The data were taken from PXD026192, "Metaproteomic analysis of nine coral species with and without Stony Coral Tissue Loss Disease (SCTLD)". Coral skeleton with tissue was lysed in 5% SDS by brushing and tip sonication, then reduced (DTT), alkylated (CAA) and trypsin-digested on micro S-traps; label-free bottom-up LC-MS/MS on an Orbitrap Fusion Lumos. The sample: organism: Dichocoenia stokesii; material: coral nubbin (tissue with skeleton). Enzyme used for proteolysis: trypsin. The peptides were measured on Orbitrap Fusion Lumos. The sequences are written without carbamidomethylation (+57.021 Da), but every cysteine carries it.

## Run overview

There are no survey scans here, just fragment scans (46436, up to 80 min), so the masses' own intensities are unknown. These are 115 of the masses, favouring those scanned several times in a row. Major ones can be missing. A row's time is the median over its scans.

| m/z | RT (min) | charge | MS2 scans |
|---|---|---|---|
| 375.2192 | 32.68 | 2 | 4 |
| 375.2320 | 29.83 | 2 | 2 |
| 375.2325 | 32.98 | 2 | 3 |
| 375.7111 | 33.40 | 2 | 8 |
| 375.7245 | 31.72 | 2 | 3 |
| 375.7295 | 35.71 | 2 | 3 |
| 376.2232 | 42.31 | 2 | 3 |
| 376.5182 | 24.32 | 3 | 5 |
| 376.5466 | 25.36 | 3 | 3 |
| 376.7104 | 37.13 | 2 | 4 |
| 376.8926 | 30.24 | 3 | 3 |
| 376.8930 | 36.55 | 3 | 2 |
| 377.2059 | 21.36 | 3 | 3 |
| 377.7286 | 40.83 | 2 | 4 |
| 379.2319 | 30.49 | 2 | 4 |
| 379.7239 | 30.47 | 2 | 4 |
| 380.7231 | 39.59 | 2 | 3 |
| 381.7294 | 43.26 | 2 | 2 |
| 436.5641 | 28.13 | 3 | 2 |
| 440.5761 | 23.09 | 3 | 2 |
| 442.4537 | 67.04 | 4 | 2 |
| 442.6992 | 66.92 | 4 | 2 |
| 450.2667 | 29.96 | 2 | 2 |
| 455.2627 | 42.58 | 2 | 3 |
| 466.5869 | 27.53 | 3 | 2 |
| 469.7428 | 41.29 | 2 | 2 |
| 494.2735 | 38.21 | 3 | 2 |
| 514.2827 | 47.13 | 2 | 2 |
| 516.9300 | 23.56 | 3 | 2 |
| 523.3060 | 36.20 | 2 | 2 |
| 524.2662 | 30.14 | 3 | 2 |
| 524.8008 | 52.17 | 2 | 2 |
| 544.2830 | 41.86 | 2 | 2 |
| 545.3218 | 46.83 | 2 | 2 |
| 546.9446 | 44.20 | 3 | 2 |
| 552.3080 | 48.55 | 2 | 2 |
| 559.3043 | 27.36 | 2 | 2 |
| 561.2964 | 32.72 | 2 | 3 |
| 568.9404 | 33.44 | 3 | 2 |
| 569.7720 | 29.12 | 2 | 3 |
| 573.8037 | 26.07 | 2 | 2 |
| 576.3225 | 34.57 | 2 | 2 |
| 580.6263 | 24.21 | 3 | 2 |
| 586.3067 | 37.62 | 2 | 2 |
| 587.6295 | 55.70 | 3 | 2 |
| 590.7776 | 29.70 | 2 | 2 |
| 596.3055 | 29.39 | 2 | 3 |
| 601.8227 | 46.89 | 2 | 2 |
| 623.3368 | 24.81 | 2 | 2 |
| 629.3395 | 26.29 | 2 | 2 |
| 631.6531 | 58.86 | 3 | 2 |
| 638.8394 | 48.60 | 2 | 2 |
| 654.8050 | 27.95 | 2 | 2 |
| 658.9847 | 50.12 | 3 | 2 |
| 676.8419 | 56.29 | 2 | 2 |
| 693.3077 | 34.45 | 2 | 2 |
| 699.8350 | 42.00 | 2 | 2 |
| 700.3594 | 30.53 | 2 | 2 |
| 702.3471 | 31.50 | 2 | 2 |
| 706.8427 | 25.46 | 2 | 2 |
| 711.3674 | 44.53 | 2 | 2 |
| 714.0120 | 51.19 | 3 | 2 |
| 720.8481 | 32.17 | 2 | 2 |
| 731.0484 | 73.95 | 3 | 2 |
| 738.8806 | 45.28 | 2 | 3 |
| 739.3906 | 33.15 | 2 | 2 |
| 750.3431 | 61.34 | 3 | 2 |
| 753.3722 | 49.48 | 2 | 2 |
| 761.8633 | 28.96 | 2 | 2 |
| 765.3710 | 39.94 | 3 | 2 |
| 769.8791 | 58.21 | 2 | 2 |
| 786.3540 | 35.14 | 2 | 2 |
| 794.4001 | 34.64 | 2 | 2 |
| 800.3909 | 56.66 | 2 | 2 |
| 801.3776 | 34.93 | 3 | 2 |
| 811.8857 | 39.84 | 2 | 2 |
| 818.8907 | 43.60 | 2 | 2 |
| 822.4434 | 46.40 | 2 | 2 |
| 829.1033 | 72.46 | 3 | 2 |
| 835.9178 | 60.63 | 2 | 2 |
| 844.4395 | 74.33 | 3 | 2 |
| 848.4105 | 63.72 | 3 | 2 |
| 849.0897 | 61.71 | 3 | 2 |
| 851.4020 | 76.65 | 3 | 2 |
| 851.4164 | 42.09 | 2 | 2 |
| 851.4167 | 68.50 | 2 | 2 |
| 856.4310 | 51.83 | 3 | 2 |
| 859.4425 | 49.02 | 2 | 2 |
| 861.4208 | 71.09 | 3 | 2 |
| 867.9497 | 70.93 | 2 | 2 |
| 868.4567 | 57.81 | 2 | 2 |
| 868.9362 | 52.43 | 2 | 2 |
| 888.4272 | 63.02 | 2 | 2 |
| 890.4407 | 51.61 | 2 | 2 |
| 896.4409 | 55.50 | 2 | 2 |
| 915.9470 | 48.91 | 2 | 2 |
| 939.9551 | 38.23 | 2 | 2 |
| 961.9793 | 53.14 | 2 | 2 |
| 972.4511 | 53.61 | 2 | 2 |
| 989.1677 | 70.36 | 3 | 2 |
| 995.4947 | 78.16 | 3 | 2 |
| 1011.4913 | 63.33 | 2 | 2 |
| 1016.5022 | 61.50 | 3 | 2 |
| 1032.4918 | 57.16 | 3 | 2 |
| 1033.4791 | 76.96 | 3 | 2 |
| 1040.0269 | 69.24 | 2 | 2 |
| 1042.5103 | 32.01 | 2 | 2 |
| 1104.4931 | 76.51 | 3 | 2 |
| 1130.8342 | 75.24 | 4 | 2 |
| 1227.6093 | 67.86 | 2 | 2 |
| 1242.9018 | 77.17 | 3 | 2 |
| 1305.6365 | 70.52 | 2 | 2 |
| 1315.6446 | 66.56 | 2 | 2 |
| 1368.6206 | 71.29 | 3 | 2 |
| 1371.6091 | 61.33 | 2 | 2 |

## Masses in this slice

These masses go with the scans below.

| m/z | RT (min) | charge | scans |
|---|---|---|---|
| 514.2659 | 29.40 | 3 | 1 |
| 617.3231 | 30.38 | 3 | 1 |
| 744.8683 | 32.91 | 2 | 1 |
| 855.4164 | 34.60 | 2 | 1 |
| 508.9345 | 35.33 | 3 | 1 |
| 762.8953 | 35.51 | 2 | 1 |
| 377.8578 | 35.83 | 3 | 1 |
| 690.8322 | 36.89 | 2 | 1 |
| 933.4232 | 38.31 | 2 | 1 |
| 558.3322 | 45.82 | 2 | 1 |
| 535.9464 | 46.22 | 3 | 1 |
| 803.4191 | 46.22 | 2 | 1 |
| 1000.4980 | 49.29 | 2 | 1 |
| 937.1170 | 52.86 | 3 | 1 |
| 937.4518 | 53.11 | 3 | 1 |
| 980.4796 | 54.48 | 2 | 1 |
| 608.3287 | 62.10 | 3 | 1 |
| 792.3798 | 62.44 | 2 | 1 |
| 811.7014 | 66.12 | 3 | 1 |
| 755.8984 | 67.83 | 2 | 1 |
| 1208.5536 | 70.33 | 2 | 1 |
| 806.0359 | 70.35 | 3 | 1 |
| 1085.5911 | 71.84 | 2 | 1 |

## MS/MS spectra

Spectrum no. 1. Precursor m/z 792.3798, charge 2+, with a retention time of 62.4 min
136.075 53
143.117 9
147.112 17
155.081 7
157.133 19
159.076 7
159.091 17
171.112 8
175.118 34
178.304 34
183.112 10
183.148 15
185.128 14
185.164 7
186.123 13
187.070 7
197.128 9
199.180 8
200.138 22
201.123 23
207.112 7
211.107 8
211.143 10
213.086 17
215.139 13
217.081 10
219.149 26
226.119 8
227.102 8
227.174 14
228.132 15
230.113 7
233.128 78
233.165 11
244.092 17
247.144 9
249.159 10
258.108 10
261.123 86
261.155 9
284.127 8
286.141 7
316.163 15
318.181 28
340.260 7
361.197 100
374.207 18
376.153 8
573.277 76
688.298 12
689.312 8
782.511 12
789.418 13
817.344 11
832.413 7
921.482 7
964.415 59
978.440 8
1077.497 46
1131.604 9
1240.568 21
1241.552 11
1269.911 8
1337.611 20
Fragment ions: 136.075 -> Imm-Y; 159.091 -> Imm-W; 175.118 -> y(1); 219.149 -> a(2); 247.144 -> b(2); 361.197 -> y(2); 374.207 -> internal PYI; 573.277 -> y(4); 688.298 -> y(5); 817.344 -> y(6); 964.415 -> y(7); 1077.497 -> y(8); 1240.568 -> y(9); 1337.611 -> y(10)
Rank 1: FVPYIFEDPDWR (99%)

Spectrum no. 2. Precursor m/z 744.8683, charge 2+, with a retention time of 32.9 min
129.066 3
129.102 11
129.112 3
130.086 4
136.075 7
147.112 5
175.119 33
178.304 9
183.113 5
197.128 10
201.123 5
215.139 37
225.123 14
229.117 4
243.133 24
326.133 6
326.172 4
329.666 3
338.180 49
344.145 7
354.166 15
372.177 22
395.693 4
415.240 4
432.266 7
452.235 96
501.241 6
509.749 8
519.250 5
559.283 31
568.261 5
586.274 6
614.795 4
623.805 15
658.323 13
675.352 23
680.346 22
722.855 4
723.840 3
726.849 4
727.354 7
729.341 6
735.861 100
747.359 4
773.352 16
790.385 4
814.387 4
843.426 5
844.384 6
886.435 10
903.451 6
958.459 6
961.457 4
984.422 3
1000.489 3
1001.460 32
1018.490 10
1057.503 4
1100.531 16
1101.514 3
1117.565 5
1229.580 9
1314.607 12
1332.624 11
Fragment ions: 129.112 -> Imm-R; 175.119 -> y(1); 201.123 -> internal EV-CO; 215.139 -> a(2); 225.123 -> b(2)-H2O; 229.117 -> internal EV; 243.133 -> b(2); 326.133 -> internal EVD-H2O; 344.145 -> internal EVD; 354.166 -> b(3)-H2O; 372.177 -> b(3); 395.693 -> y(6)²⁺; 415.240 -> y(3)-NH3; 432.266 -> y(3); 452.235 -> y(7)²⁺; 501.241 -> y(8)-NH3²⁺; 509.749 -> y(8)²⁺; 559.283 -> y(9)²⁺; 568.261 -> b(5)-H2O; 586.274 -> b(5); 614.795 -> y(10)-H2O²⁺; 623.805 -> y(10)²⁺; 658.323 -> y(5)-NH3; 675.352 -> y(5); 680.346 -> y(11)²⁺; 735.861 -> parent-H2O²⁺; 773.352 -> y(6)-NH3; 790.385 -> y(6); 814.387 -> b(7); 886.435 -> y(7)-NH3; 1001.460 -> y(8)-NH3; 1018.490 -> y(8); 1100.531 -> y(9)-NH3; 1117.565 -> y(9); 1229.580 -> y(10)-NH3; 1314.607 -> b(11)
Rank 1: ELEVDLDNETRR (99%)

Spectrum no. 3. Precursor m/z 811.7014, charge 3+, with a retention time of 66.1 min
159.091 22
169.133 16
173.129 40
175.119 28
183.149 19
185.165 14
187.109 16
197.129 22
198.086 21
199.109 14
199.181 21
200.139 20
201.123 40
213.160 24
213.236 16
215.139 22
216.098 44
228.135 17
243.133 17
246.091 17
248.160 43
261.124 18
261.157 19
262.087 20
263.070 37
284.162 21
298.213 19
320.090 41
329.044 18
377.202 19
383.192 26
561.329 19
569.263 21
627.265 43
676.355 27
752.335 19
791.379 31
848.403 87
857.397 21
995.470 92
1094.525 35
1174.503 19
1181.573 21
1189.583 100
Fragment ions: 198.086 -> b(2)-H2O; 216.098 -> b(2); 246.091 -> internal GGM; 248.160 -> y(2); 262.087 -> internal M[+15.9949]GG; 377.202 -> y(3); 561.329 -> y(5); 676.355 -> y(6); 791.379 -> y(7); 848.403 -> y(8); 857.397 -> b(8)-H2O; 995.470 -> y(9); 1094.525 -> y(10)
Rank 1: NTLQDMATAM[+15.9949]GGMVFGDDALETK at M+1 (35%); else NTLQDM[+15.9949]ATAMGGMVFGDDALETK at M+1 (30%); else NTLQDMATAMGGM[+15.9949]VFGDDALETK at M+1 (25%)

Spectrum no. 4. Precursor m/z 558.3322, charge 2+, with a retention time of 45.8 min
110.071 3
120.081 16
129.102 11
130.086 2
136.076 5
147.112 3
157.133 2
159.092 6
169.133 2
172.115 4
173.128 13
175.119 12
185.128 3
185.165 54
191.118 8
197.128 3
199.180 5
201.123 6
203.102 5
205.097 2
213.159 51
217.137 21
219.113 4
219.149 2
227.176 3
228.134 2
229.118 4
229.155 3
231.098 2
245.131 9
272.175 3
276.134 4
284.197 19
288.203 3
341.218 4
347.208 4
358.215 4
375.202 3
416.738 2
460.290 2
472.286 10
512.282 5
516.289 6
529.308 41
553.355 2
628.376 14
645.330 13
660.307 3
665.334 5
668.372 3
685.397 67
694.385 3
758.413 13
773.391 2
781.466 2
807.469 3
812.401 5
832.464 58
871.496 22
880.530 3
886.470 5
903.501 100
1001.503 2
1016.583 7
Fragment ions: 120.081 -> Imm-F; 157.133 -> internal LA-CO; 173.128 -> internal SI-CO; 175.119 -> y(1); 185.128 -> internal LA; 185.165 -> a(2); 191.118 -> internal AF-CO; 201.123 -> internal SI; 205.097 -> internal FG; 213.159 -> b(2); 219.113 -> internal AF; 276.134 -> internal AFG; 284.197 -> b(3); 288.203 -> y(2); 375.202 -> internal AFGV; 416.738 -> y(8)²⁺; 472.286 -> y(4); 512.282 -> y(5)-NH3; 529.308 -> y(5); 628.376 -> y(6); 668.372 -> y(7)-NH3; 685.397 -> y(7); 832.464 -> y(8); 886.470 -> y(9)-NH3; 903.501 -> y(9); 1016.583 -> y(10)
Rank 1: VLAFGVGPSIR (99%)
Probably co-isolated: MILLEINNR [z=2] - 245.131 -> b(2); 358.215 -> b(3); 516.289 -> y(4); 645.330 -> y(5); 758.413 -> y(6); 871.496 -> y(7)

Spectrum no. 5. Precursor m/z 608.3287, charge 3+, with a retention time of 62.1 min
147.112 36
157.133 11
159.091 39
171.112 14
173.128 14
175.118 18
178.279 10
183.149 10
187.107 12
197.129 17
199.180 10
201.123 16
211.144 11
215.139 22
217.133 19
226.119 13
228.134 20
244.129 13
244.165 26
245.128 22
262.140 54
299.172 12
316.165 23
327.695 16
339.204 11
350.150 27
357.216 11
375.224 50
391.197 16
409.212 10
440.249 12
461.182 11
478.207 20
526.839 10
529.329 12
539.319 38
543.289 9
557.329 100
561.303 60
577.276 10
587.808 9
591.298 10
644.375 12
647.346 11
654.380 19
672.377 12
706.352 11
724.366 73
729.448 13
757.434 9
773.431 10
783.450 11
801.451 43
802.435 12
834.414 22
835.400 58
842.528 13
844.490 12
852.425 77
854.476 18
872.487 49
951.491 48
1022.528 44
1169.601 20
Fragment ions: 147.112 -> y(1); 159.091 -> Imm-W; 171.112 -> internal AV; 173.128 -> internal TV-CO; 197.129 -> internal VP; 201.123 -> internal TV; 215.139 -> internal LT; 217.133 -> internal PF-CO; 226.119 -> b(2)-H2O; 228.134 -> internal VQ; 244.129 -> b(2); 245.128 -> internal PF; 262.140 -> y(2); 299.172 -> internal AVQ; 316.165 -> internal PFA; 327.695 -> b(6)²⁺; 339.204 -> b(3)-H2O; 350.150 -> internal YW; 357.216 -> b(3); 375.224 -> y(3); 391.197 -> internal VQY; 440.249 -> b(4)-H2O; 478.207 -> internal QYW; 539.319 -> b(5)-H2O; 543.289 -> y(4)-H2O; 557.329 -> b(5); 561.303 -> y(4); 577.276 -> internal VQYW; 654.380 -> b(6); 706.352 -> y(5)-H2O; 724.366 -> y(5); 801.451 -> b(7); 834.414 -> y(6)-H2O; 835.400 -> y(6)-NH3; 844.490 -> a(8); 852.425 -> y(6); 854.476 -> y(14)²⁺; 872.487 -> b(8); 951.491 -> y(7); 1022.528 -> y(8); 1169.601 -> y(9)
Rank 1: DKLTVPFAVQYWIDK (99%)

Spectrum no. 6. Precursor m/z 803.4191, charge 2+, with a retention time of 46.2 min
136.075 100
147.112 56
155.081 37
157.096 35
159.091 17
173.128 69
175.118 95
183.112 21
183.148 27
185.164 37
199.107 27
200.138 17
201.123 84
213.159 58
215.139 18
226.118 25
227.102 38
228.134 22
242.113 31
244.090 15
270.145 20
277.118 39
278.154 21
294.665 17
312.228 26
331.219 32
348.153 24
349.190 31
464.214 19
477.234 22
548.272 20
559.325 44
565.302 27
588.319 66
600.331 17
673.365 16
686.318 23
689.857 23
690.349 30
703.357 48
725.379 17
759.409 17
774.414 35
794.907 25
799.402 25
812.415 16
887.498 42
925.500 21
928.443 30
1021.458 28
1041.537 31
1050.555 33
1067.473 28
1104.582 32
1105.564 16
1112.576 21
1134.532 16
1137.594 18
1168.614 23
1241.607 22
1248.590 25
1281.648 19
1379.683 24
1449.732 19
Fragment ions: 173.128 -> a(2); 175.118 -> y(1); 183.112 -> b(2)-H2O; 201.123 -> b(2); 331.219 -> y(2); 348.153 -> internal FEA; 477.234 -> b(4); 548.272 -> b(5); 565.302 -> y(9)²⁺; 588.319 -> y(4); 686.318 -> y(5)-NH3; 794.907 -> parent-NH3²⁺; 799.402 -> y(6)-NH3; 928.443 -> y(7)-NH3; 1041.537 -> y(8)-NH3; 1112.576 -> y(9)-NH3; 1241.607 -> y(10)-NH3
Rank 1: SLFEAIELDQERR (99%)

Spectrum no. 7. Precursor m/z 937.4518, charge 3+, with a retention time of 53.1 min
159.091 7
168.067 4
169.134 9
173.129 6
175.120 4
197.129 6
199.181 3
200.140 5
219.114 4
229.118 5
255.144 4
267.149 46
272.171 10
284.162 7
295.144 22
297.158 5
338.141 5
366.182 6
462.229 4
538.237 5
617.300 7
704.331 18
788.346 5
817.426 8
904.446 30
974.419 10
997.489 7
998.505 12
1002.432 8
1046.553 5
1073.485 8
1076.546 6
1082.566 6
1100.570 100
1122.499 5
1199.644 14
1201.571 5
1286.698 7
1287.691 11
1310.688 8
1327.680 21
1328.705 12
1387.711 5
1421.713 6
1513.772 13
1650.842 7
Fragment ions: 159.091 -> Imm-W; 169.134 -> internal VP-CO; 175.120 -> y(1); 197.129 -> internal VP; 219.114 -> internal FA; 255.144 -> y(2)-NH3; 267.149 -> a(2); 272.171 -> y(2); 284.162 -> internal PVS; 295.144 -> b(2); 366.182 -> b(3); 538.237 -> b(5); 817.426 -> y(8); 904.446 -> y(9); 1082.566 -> y(11)-H2O; 1100.570 -> y(11); 1199.644 -> y(12); 1310.688 -> y(13)-NH3; 1327.680 -> y(13); 1513.772 -> y(14); 1650.842 -> y(15)
Rank 1: FFADGVSQGSYHWQVPVSVSSSANPR at M+1 (90%)

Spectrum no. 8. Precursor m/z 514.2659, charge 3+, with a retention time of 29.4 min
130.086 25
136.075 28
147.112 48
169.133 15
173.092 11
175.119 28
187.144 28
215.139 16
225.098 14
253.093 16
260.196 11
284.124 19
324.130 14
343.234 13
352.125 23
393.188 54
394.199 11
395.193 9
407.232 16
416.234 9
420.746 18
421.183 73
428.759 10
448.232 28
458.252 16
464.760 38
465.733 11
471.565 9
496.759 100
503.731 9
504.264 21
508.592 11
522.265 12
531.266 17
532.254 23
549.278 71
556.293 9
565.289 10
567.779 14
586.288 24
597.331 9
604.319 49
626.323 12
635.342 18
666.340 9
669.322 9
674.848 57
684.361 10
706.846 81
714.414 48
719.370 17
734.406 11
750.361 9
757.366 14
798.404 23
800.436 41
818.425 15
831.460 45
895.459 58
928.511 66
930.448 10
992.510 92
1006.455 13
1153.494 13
Fragment ions: 130.086 -> y(1)-NH3; 136.075 -> Imm-Y; 147.112 -> y(1); 225.098 -> internal DH-CO; 253.093 -> internal DH; 260.196 -> y(2); 284.124 -> internal PAD; 324.130 -> internal ADH; 343.234 -> y(3)-CH4SO; 395.193 -> b(4)-NH3; 407.232 -> y(3); 416.234 -> y(7)-CH4SO²⁺; 421.183 -> internal PADH; 448.232 -> y(7)²⁺; 464.760 -> y(8)-CH4SO²⁺; 471.565 -> y(12)³⁺; 496.759 -> y(8)²⁺; 508.592 -> parent-NH3³⁺; 531.266 -> b(5)-H2O; 532.254 -> b(5)-NH3; 549.278 -> b(5); 565.289 -> y(9)²⁺; 567.779 -> b(10)²⁺; 586.288 -> internal PPYLD; 635.342 -> y(5); 674.848 -> y(12)-CH4SO²⁺; 706.846 -> y(12)²⁺; 734.406 -> y(6)-CH4SO; 798.404 -> y(6); 831.460 -> y(7)-CH4SO; 895.459 -> y(7); 928.511 -> y(8)-CH4SO; 992.510 -> y(8)
Rank 1: KPADHPPYLDM[+15.9949]IK (99%)

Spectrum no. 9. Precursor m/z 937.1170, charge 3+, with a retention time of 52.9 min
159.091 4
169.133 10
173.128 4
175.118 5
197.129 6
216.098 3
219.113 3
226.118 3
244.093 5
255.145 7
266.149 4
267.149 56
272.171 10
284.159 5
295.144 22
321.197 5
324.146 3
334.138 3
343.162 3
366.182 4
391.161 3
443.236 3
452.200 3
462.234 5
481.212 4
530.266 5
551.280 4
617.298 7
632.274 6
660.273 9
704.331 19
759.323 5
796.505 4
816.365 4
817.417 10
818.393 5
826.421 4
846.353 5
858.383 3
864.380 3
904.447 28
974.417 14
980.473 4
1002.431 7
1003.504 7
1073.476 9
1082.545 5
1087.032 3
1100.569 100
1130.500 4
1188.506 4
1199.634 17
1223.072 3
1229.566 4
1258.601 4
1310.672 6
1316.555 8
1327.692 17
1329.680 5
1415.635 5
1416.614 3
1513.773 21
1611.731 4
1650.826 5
Fragment ions: 159.091 -> Imm-W; 169.133 -> internal VP-CO; 175.118 -> y(1); 197.129 -> internal VP; 216.098 -> internal SQ; 219.113 -> internal FA; 244.093 -> internal ADG; 255.145 -> y(2)-NH3; 266.149 -> internal PVS-H2O; 267.149 -> a(2); 272.171 -> y(2); 284.159 -> internal PVS; 295.144 -> b(2); 324.146 -> internal HW; 334.138 -> internal FAD; 343.162 -> internal ADGV; 366.182 -> b(3); 391.161 -> internal FADG; 452.200 -> internal HWQ; 481.212 -> b(4); 817.417 -> y(8); 904.447 -> y(9); 1003.504 -> y(10); 1082.545 -> y(11)-H2O; 1087.032 -> y(20)²⁺; 1100.569 -> y(11); 1199.634 -> y(12); 1310.672 -> y(13)-NH3; 1327.692 -> y(13); 1513.773 -> y(14); 1650.826 -> y(15)
Rank 1: FFADGVSQGSYHWQVPVSVSSSANPR (99%)

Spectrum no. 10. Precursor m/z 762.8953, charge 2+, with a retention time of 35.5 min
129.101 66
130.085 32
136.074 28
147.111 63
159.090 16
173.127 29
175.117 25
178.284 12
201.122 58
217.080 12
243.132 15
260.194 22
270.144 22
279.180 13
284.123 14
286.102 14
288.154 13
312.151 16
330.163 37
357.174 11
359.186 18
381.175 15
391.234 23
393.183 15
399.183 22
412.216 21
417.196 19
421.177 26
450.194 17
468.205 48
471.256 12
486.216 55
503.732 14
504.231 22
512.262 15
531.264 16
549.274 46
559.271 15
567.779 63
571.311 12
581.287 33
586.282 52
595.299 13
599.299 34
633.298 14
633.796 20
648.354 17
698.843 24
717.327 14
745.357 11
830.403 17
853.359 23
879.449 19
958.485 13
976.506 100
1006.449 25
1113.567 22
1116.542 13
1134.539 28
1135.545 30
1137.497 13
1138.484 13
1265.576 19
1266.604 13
Relative to scan 8, this peptide measures about 16.00 Da lighter. The peaks in common include scan 8's b(5), b(10)²⁺, y(1) and y(2). Moved by the same mass, divided by the ion's charge: that scan's y(3) to 391.234, y(7) to 879.449, y(8) to 976.506, y(12)²⁺ to 698.843.
Fragment ions: 129.101 -> y(1)-H2O; 130.085 -> y(1)-NH3; 136.074 -> Imm-Y; 147.111 -> y(1); 260.194 -> y(2); 279.180 -> b(3)-H2O; 284.123 -> internal PAD; 391.234 -> y(3); 412.216 -> b(4); 421.177 -> internal PADH; 471.256 -> internal PPYL; 531.264 -> b(5)-H2O; 549.274 -> b(5); 559.271 -> b(10)-NH3²⁺; 567.779 -> b(10)²⁺; 586.282 -> internal PPYLD; 633.298 -> b(11)²⁺; 633.796 -> b(11)²⁺ M+1; 698.843 -> y(12)²⁺; 879.449 -> y(7); 976.506 -> y(8); 1113.567 -> y(9); 1116.542 -> b(10)-H2O; 1134.539 -> b(10); 1135.545 -> b(10) M+1; 1265.576 -> b(11)
Rank 1: KPADHPPYLDMIK (99%)

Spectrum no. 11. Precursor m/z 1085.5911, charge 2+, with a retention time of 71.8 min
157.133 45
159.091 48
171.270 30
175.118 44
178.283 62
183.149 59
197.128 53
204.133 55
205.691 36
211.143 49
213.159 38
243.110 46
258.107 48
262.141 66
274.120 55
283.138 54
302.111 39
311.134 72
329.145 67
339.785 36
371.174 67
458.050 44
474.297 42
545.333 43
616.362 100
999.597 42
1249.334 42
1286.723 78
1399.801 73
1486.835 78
Fragment ions: 213.159 -> internal VI; 243.110 -> internal NQ; 258.107 -> b(3); 262.141 -> y(2); 311.134 -> b(4)-H2O; 329.145 -> b(4); 474.297 -> y(4); 545.333 -> y(5); 616.362 -> y(6); 999.597 -> y(10); 1286.723 -> y(13); 1399.801 -> y(14); 1486.835 -> y(15)
Rank 1: EGAAINQSLSSLGNVIAALVDK (90%)

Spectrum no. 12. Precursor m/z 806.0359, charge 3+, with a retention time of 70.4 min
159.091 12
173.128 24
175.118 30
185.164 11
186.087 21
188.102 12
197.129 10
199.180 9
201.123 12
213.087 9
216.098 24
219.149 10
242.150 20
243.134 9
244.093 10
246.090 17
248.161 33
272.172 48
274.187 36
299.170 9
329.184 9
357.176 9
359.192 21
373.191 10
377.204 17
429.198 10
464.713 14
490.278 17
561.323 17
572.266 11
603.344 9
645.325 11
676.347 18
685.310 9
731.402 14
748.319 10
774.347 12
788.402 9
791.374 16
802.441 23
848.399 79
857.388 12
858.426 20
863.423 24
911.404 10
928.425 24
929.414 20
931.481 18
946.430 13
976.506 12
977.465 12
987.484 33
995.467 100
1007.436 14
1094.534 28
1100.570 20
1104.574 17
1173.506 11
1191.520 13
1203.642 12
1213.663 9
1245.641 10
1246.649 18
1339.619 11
Fragment ions: 188.102 -> a(2); 216.098 -> b(2); 242.150 -> internal LQ; 243.134 -> internal LE; 244.093 -> internal QD; 246.090 -> internal MGG; 248.161 -> y(2); 329.184 -> b(3); 357.176 -> internal LQD; 359.192 -> y(3)-H2O; 377.204 -> y(3); 429.198 -> internal DALE; 561.323 -> y(5); 572.266 -> b(5); 676.347 -> y(6); 774.347 -> b(7); 791.374 -> y(7); 848.399 -> y(8); 857.388 -> y(17)²⁺; 928.425 -> b(9)-H2O; 946.430 -> b(9); 977.465 -> y(9)-H2O; 995.467 -> y(9); 1094.534 -> y(10); 1173.506 -> b(12)-H2O; 1191.520 -> b(12); 1339.619 -> y(13)
Rank 1: NTLQDMATAMGGMVFGDDALETK (99%)

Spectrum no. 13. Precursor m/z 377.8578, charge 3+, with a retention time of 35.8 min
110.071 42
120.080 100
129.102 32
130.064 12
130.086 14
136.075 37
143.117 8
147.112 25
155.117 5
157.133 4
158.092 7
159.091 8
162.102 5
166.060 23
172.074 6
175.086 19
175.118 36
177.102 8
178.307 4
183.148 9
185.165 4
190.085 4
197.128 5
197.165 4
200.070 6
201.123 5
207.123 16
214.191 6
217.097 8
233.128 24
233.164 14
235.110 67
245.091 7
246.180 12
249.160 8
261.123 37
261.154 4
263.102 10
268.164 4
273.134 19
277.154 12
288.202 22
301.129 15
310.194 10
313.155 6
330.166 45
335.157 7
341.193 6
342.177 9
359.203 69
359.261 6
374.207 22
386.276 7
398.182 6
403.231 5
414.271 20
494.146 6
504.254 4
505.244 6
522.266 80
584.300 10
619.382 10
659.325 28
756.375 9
Fragment ions: 110.071 -> Imm-H; 120.080 -> Imm-F; 136.075 -> Imm-Y; 158.092 -> y(1)-NH3; 175.118 -> y(1); 233.128 -> internal YP-CO; 235.110 -> a(2); 245.091 -> b(2)-H2O; 261.123 -> internal YP; 263.102 -> b(2); 273.134 -> internal HY-CO; 301.129 -> internal HY; 330.166 -> y(5)²⁺; 341.193 -> y(3)-H2O; 342.177 -> y(3)-NH3; 359.203 -> y(3); 398.182 -> internal PHY; 504.254 -> y(4)-H2O; 505.244 -> y(4)-NH3; 522.266 -> y(4); 659.325 -> y(5); 756.375 -> y(6)
Rank 1: DFIPHYPSR (99%)

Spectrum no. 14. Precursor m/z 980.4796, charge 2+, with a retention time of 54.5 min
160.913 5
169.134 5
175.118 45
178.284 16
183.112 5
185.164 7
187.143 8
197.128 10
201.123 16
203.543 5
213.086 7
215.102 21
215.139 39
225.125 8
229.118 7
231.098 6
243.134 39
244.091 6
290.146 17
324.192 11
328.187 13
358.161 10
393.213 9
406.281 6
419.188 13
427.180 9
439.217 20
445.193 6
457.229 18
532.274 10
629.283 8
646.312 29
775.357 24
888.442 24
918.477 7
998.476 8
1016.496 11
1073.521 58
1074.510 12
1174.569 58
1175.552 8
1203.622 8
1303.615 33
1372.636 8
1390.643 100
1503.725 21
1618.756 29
Fragment ions: 175.118 -> y(1); 183.112 -> internal LS-H2O; 201.123 -> internal LS; 213.086 -> internal ET-H2O; 215.102 -> internal VD; 215.139 -> a(2); 225.125 -> b(2)-H2O; 229.118 -> internal DL; 231.098 -> internal ET; 243.134 -> b(2); 244.091 -> internal EN; 290.146 -> y(2); 324.192 -> b(3)-H2O; 328.187 -> internal LVD; 358.161 -> internal LED; 419.188 -> y(3); 439.217 -> b(4)-H2O; 445.193 -> internal DLSE; 457.229 -> b(4); 532.274 -> y(4); 629.283 -> y(5)-NH3; 646.312 -> y(5); 775.357 -> y(6); 888.442 -> y(7); 1016.496 -> y(8); 1073.521 -> y(9); 1174.569 -> y(10); 1303.615 -> y(11); 1372.636 -> y(12)-H2O; 1390.643 -> y(12); 1503.725 -> y(13); 1618.756 -> y(14)
Rank 1: ELVDLSETGQLENLEDR (99%)

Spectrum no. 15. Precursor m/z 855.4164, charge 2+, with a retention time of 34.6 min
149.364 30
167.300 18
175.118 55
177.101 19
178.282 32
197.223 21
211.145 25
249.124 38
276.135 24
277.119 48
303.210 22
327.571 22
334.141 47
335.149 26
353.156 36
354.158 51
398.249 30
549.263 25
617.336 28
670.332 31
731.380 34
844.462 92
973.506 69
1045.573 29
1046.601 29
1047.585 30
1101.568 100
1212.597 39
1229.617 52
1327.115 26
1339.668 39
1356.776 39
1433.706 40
Fragment ions: 175.118 -> y(1); 249.124 -> a(2); 276.135 -> internal FQ; 277.119 -> b(2); 303.210 -> y(2); 334.141 -> b(3); 617.336 -> y(5); 731.380 -> y(6); 844.462 -> y(7); 973.506 -> y(8); 1101.568 -> y(9); 1212.597 -> y(10)-NH3; 1229.617 -> y(10); 1433.706 -> y(12)
Rank 1: FEGFQQELNANEKR (99%)

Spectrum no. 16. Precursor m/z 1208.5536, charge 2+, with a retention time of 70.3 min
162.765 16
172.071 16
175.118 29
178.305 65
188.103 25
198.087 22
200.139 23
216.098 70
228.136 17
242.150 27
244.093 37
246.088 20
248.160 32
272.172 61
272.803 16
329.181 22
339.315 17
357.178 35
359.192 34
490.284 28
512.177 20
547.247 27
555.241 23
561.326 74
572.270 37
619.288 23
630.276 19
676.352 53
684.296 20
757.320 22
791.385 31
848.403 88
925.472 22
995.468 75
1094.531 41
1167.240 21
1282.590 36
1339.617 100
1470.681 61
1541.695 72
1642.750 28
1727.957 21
The same neutral mass as scan 12, in a different charge state and at about the same time. The peaks in common include that scan's y(2), y(5), y(6), y(7), y(8), y(9), y(10) and y(13).
Fragment ions: 188.103 -> a(2); 198.087 -> b(2)-H2O; 216.098 -> b(2); 242.150 -> internal LQ; 244.093 -> internal QD; 248.160 -> y(2); 329.181 -> b(3); 357.178 -> internal LQD; 359.192 -> y(3)-H2O; 490.284 -> y(4); 555.241 -> b(5)-NH3; 561.326 -> y(5); 572.270 -> b(5); 676.352 -> y(6); 757.320 -> b(7)-NH3; 791.385 -> y(7); 848.403 -> y(8); 995.468 -> y(9); 1094.531 -> y(10); 1282.590 -> y(12); 1339.617 -> y(13); 1470.681 -> y(14); 1541.695 -> y(15); 1642.750 -> y(16)
Rank 1: NTLQDMATAMGGMVFGDDALETK (90%)

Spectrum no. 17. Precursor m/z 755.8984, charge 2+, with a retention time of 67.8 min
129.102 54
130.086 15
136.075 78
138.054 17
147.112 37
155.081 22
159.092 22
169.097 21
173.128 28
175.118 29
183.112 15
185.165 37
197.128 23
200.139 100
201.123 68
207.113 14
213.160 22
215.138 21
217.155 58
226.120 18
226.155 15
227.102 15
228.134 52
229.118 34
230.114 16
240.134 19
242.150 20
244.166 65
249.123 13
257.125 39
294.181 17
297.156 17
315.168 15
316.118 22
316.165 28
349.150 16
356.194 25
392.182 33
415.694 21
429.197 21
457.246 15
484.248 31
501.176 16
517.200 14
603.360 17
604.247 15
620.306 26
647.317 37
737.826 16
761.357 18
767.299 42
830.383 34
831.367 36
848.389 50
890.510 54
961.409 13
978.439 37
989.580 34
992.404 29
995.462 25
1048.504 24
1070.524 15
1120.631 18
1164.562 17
Fragment ions: 136.075 -> Imm-Y; 200.139 -> a(2); 217.155 -> y(2); 228.134 -> b(2); 349.150 -> internal NSF; 356.194 -> b(3); 484.248 -> b(4); 647.317 -> b(5); 761.357 -> b(6); 830.383 -> b(7)-H2O; 831.367 -> b(7)-NH3; 848.389 -> b(7); 978.439 -> b(8)-NH3; 995.462 -> b(8)
Rank 1: NIQQYNSFVSLVV (95%)

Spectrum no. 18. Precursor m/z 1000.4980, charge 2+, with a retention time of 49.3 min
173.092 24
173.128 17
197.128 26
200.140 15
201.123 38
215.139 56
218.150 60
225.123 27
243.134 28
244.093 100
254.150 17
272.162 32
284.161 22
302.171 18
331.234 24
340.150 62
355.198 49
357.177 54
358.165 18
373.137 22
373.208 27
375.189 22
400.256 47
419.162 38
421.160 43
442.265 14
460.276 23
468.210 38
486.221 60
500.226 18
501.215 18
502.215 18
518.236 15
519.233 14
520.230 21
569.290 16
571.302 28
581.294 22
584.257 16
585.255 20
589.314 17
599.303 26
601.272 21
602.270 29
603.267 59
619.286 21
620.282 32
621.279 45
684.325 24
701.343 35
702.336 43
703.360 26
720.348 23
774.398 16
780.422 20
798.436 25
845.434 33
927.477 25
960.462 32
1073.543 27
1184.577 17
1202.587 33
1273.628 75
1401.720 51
Fragment ions: 200.140 -> y(2)-H2O; 201.123 -> a(2); 218.150 -> y(2); 331.234 -> y(3); 442.265 -> y(4)-H2O; 460.276 -> y(4); 571.302 -> y(5)-H2O; 589.314 -> y(5); 703.360 -> y(6); 774.398 -> y(7); 845.434 -> y(8); 960.462 -> y(9); 1073.543 -> y(10)
Rank 1: EVDQLRADLDAANEEIAK (99%)

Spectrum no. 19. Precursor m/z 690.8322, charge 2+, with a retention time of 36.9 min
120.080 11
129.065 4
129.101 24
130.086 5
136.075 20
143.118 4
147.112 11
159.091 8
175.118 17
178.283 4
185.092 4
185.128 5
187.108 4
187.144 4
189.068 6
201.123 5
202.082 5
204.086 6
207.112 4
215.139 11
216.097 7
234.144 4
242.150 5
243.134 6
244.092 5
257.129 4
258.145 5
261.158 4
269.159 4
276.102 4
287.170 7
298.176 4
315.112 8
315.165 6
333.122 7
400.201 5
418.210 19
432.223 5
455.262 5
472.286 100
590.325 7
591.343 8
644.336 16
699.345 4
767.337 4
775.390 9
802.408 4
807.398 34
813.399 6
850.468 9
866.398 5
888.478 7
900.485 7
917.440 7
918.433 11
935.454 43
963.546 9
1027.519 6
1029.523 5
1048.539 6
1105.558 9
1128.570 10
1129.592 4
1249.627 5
Fragment ions: 136.075 -> Imm-Y; 175.118 -> y(1); 185.092 -> internal PS; 189.068 -> b(2); 201.123 -> internal SL; 202.082 -> internal GSG; 242.150 -> internal IQ; 258.145 -> internal SGI; 276.102 -> b(3); 298.176 -> internal PSL; 315.112 -> b(4)-H2O; 315.165 -> internal GSGI; 333.122 -> b(4); 455.262 -> y(4)-NH3; 472.286 -> y(4); 644.336 -> y(6); 807.398 -> y(7); 917.440 -> y(8)-H2O; 918.433 -> y(8)-NH3; 935.454 -> y(8); 1048.539 -> y(9); 1105.558 -> y(10); 1249.627 -> y(12)
Rank 1: MGSGIQYGDPSLR (99%)

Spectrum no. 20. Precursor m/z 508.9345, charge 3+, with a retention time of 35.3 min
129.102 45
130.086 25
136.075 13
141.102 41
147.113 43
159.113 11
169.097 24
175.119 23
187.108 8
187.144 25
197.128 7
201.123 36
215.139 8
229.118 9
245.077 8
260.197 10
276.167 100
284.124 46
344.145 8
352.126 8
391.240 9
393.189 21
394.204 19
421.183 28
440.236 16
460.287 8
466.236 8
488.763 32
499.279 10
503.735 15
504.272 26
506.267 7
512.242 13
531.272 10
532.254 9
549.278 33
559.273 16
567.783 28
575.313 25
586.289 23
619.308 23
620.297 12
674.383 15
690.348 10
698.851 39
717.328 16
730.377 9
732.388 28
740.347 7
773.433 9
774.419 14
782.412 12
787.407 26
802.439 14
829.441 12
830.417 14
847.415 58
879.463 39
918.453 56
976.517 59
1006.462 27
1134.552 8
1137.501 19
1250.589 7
Same neutral mass as scan 10, at another charge and at about the same time. The peaks in common include that scan's b(10), b(10)²⁺, y(1), y(2), y(3), y(7), y(8) and y(12)²⁺.
Fragment ions: 129.102 -> y(1)-H2O; 130.086 -> y(1)-NH3; 136.075 -> Imm-Y; 147.113 -> y(1); 260.197 -> y(2); 284.124 -> internal PAD; 391.240 -> y(3); 394.204 -> b(4)-H2O; 421.183 -> internal PADH; 440.236 -> y(7)²⁺; 466.236 -> y(12)³⁺; 488.763 -> y(8)²⁺; 506.267 -> y(4); 531.272 -> b(5)-H2O; 532.254 -> b(5)-NH3; 549.278 -> b(5); 559.273 -> b(10)-NH3²⁺; 567.783 -> b(10)²⁺; 586.289 -> internal PPYLD; 698.851 -> y(12)²⁺; 717.328 -> internal PPYLDM; 782.412 -> y(6); 879.463 -> y(7); 976.517 -> y(8); 1134.552 -> b(10)
Rank 1: KPADHPPYLDMIK (99%)

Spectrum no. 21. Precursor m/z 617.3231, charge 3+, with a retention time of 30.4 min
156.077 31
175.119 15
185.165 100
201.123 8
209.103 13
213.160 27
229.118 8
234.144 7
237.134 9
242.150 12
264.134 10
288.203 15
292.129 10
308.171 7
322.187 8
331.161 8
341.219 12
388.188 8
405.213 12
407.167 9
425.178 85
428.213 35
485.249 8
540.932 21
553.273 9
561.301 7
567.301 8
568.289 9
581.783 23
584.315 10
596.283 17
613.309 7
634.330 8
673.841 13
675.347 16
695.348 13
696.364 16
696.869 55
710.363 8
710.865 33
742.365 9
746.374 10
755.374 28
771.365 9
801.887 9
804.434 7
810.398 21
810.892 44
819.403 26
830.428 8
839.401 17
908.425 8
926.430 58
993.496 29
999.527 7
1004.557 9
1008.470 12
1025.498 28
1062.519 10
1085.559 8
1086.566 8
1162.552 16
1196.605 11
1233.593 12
Fragment ions: 156.077 -> y(1); 185.165 -> a(2); 209.103 -> internal AH; 213.160 -> b(2); 237.134 -> internal HV; 242.150 -> internal IQ; 264.134 -> internal QY-CO; 292.129 -> internal QY; 308.171 -> internal AHV; 322.187 -> internal LAH; 341.219 -> b(3); 405.213 -> internal IQY; 407.167 -> y(4)-H2O; 425.178 -> y(4); 485.249 -> internal YLAH; 553.273 -> y(5); 581.783 -> y(11)²⁺; 673.841 -> y(13)²⁺; 746.374 -> y(14)-H2O²⁺; 755.374 -> y(14)²⁺; 810.398 -> y(15)-H2O²⁺; 810.892 -> y(15)-NH3²⁺; 819.403 -> y(15)²⁺; 839.401 -> y(8); 908.425 -> y(9)-H2O; 926.430 -> y(9); 1008.470 -> y(10)-NH3; 1025.498 -> y(10); 1162.552 -> y(11); 1233.593 -> y(12)
Rank 1: VIQYLAHVSGQTKPGDH (99%)

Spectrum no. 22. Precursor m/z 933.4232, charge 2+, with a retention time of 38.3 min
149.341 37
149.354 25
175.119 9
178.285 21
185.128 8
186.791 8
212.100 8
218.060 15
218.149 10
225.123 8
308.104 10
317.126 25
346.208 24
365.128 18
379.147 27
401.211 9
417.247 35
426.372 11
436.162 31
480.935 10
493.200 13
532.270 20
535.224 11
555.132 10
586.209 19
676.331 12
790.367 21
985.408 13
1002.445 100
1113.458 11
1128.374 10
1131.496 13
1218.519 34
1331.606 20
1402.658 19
Fragment ions: 185.128 -> internal AL; 218.060 -> internal GC; 218.149 -> y(2); 308.104 -> internal CF; 317.126 -> b(3); 346.208 -> y(4); 365.128 -> internal GCF; 417.247 -> y(5); 436.162 -> internal GCFA; 532.270 -> y(6); 535.224 -> b(5); 586.209 -> internal PDNGSD; 676.331 -> y(8); 790.367 -> y(9); 985.408 -> y(11)-NH3; 1002.445 -> y(11); 1131.496 -> y(12); 1218.519 -> y(13); 1331.606 -> y(14); 1402.658 -> y(15)
Rank 1: VGCFALSEPDNGSDAGAAK (99%)

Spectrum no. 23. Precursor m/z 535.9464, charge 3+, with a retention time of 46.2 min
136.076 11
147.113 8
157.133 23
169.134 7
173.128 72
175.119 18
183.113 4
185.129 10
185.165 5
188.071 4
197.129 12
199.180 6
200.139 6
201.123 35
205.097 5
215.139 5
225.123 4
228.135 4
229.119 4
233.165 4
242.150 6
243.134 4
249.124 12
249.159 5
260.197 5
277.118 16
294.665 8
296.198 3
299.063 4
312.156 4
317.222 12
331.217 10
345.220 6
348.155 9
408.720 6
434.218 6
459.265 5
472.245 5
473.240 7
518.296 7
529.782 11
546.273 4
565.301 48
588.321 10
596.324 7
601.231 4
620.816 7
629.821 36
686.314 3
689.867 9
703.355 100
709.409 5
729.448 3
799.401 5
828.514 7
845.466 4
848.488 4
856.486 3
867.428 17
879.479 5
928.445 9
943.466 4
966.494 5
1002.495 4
Same neutral mass as scan 6, at another charge and at about the same time. Shared peaks include scan 6's b(2), y(1), y(2), y(4) and y(9)²⁺.
Fragment ions: 157.133 -> internal AI-CO; 173.128 -> a(2); 175.119 -> y(1); 183.113 -> b(2)-H2O; 185.129 -> internal AI; 201.123 -> b(2); 215.139 -> internal IE-CO; 225.123 -> internal IE-H2O; 229.119 -> internal LD; 243.134 -> internal IE; 249.124 -> internal FE-CO; 277.118 -> internal FE; 294.665 -> y(4)²⁺; 331.217 -> y(2); 348.155 -> internal FEA; 408.720 -> y(6)²⁺; 473.240 -> y(7)²⁺; 529.782 -> y(8)²⁺; 565.301 -> y(9)²⁺; 588.321 -> y(4); 620.816 -> y(10)-H2O²⁺; 629.821 -> y(10)²⁺; 686.314 -> y(5)-NH3; 799.401 -> y(6)-NH3; 928.445 -> y(7)-NH3
Rank 1: SLFEAIELDQERR (99%)

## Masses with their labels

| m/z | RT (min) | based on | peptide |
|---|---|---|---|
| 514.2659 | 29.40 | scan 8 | KPADHPPYLDM[+15.9949]IK |
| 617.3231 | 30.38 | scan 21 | VIQYLAHVSGQTKPGDH |
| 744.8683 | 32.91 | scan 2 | ELEVDLDNETRR |
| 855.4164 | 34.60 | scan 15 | FEGFQQELNANEKR |
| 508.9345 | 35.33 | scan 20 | KPADHPPYLDMIK |
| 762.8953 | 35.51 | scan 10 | KPADHPPYLDMIK |
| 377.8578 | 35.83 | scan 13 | DFIPHYPSR |
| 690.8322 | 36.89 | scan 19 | MGSGIQYGDPSLR |
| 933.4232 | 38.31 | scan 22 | VGCFALSEPDNGSDAGAAK |
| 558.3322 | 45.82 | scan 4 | VLAFGVGPSIR |
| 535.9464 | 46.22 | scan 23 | SLFEAIELDQERR |
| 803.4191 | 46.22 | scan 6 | SLFEAIELDQERR |
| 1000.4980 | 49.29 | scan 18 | EVDQLRADLDAANEEIAK |
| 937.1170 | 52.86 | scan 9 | FFADGVSQGSYHWQVPVSVSSSANPR |
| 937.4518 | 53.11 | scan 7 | FFADGVSQGSYHWQVPVSVSSSANPR at M+1 |
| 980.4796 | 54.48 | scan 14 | ELVDLSETGQLENLEDR |
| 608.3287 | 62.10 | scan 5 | DKLTVPFAVQYWIDK |
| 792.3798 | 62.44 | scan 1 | FVPYIFEDPDWR |
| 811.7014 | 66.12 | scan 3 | NTLQDMATAM[+15.9949]GGMVFGDDALETK at M+1 (site uncertain) |
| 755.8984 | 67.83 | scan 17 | NIQQYNSFVSLVV |
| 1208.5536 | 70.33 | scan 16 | NTLQDMATAMGGMVFGDDALETK |
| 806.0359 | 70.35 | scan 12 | NTLQDMATAMGGMVFGDDALETK |
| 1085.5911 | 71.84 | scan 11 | EGAAINQSLSSLGNVIAALVDK |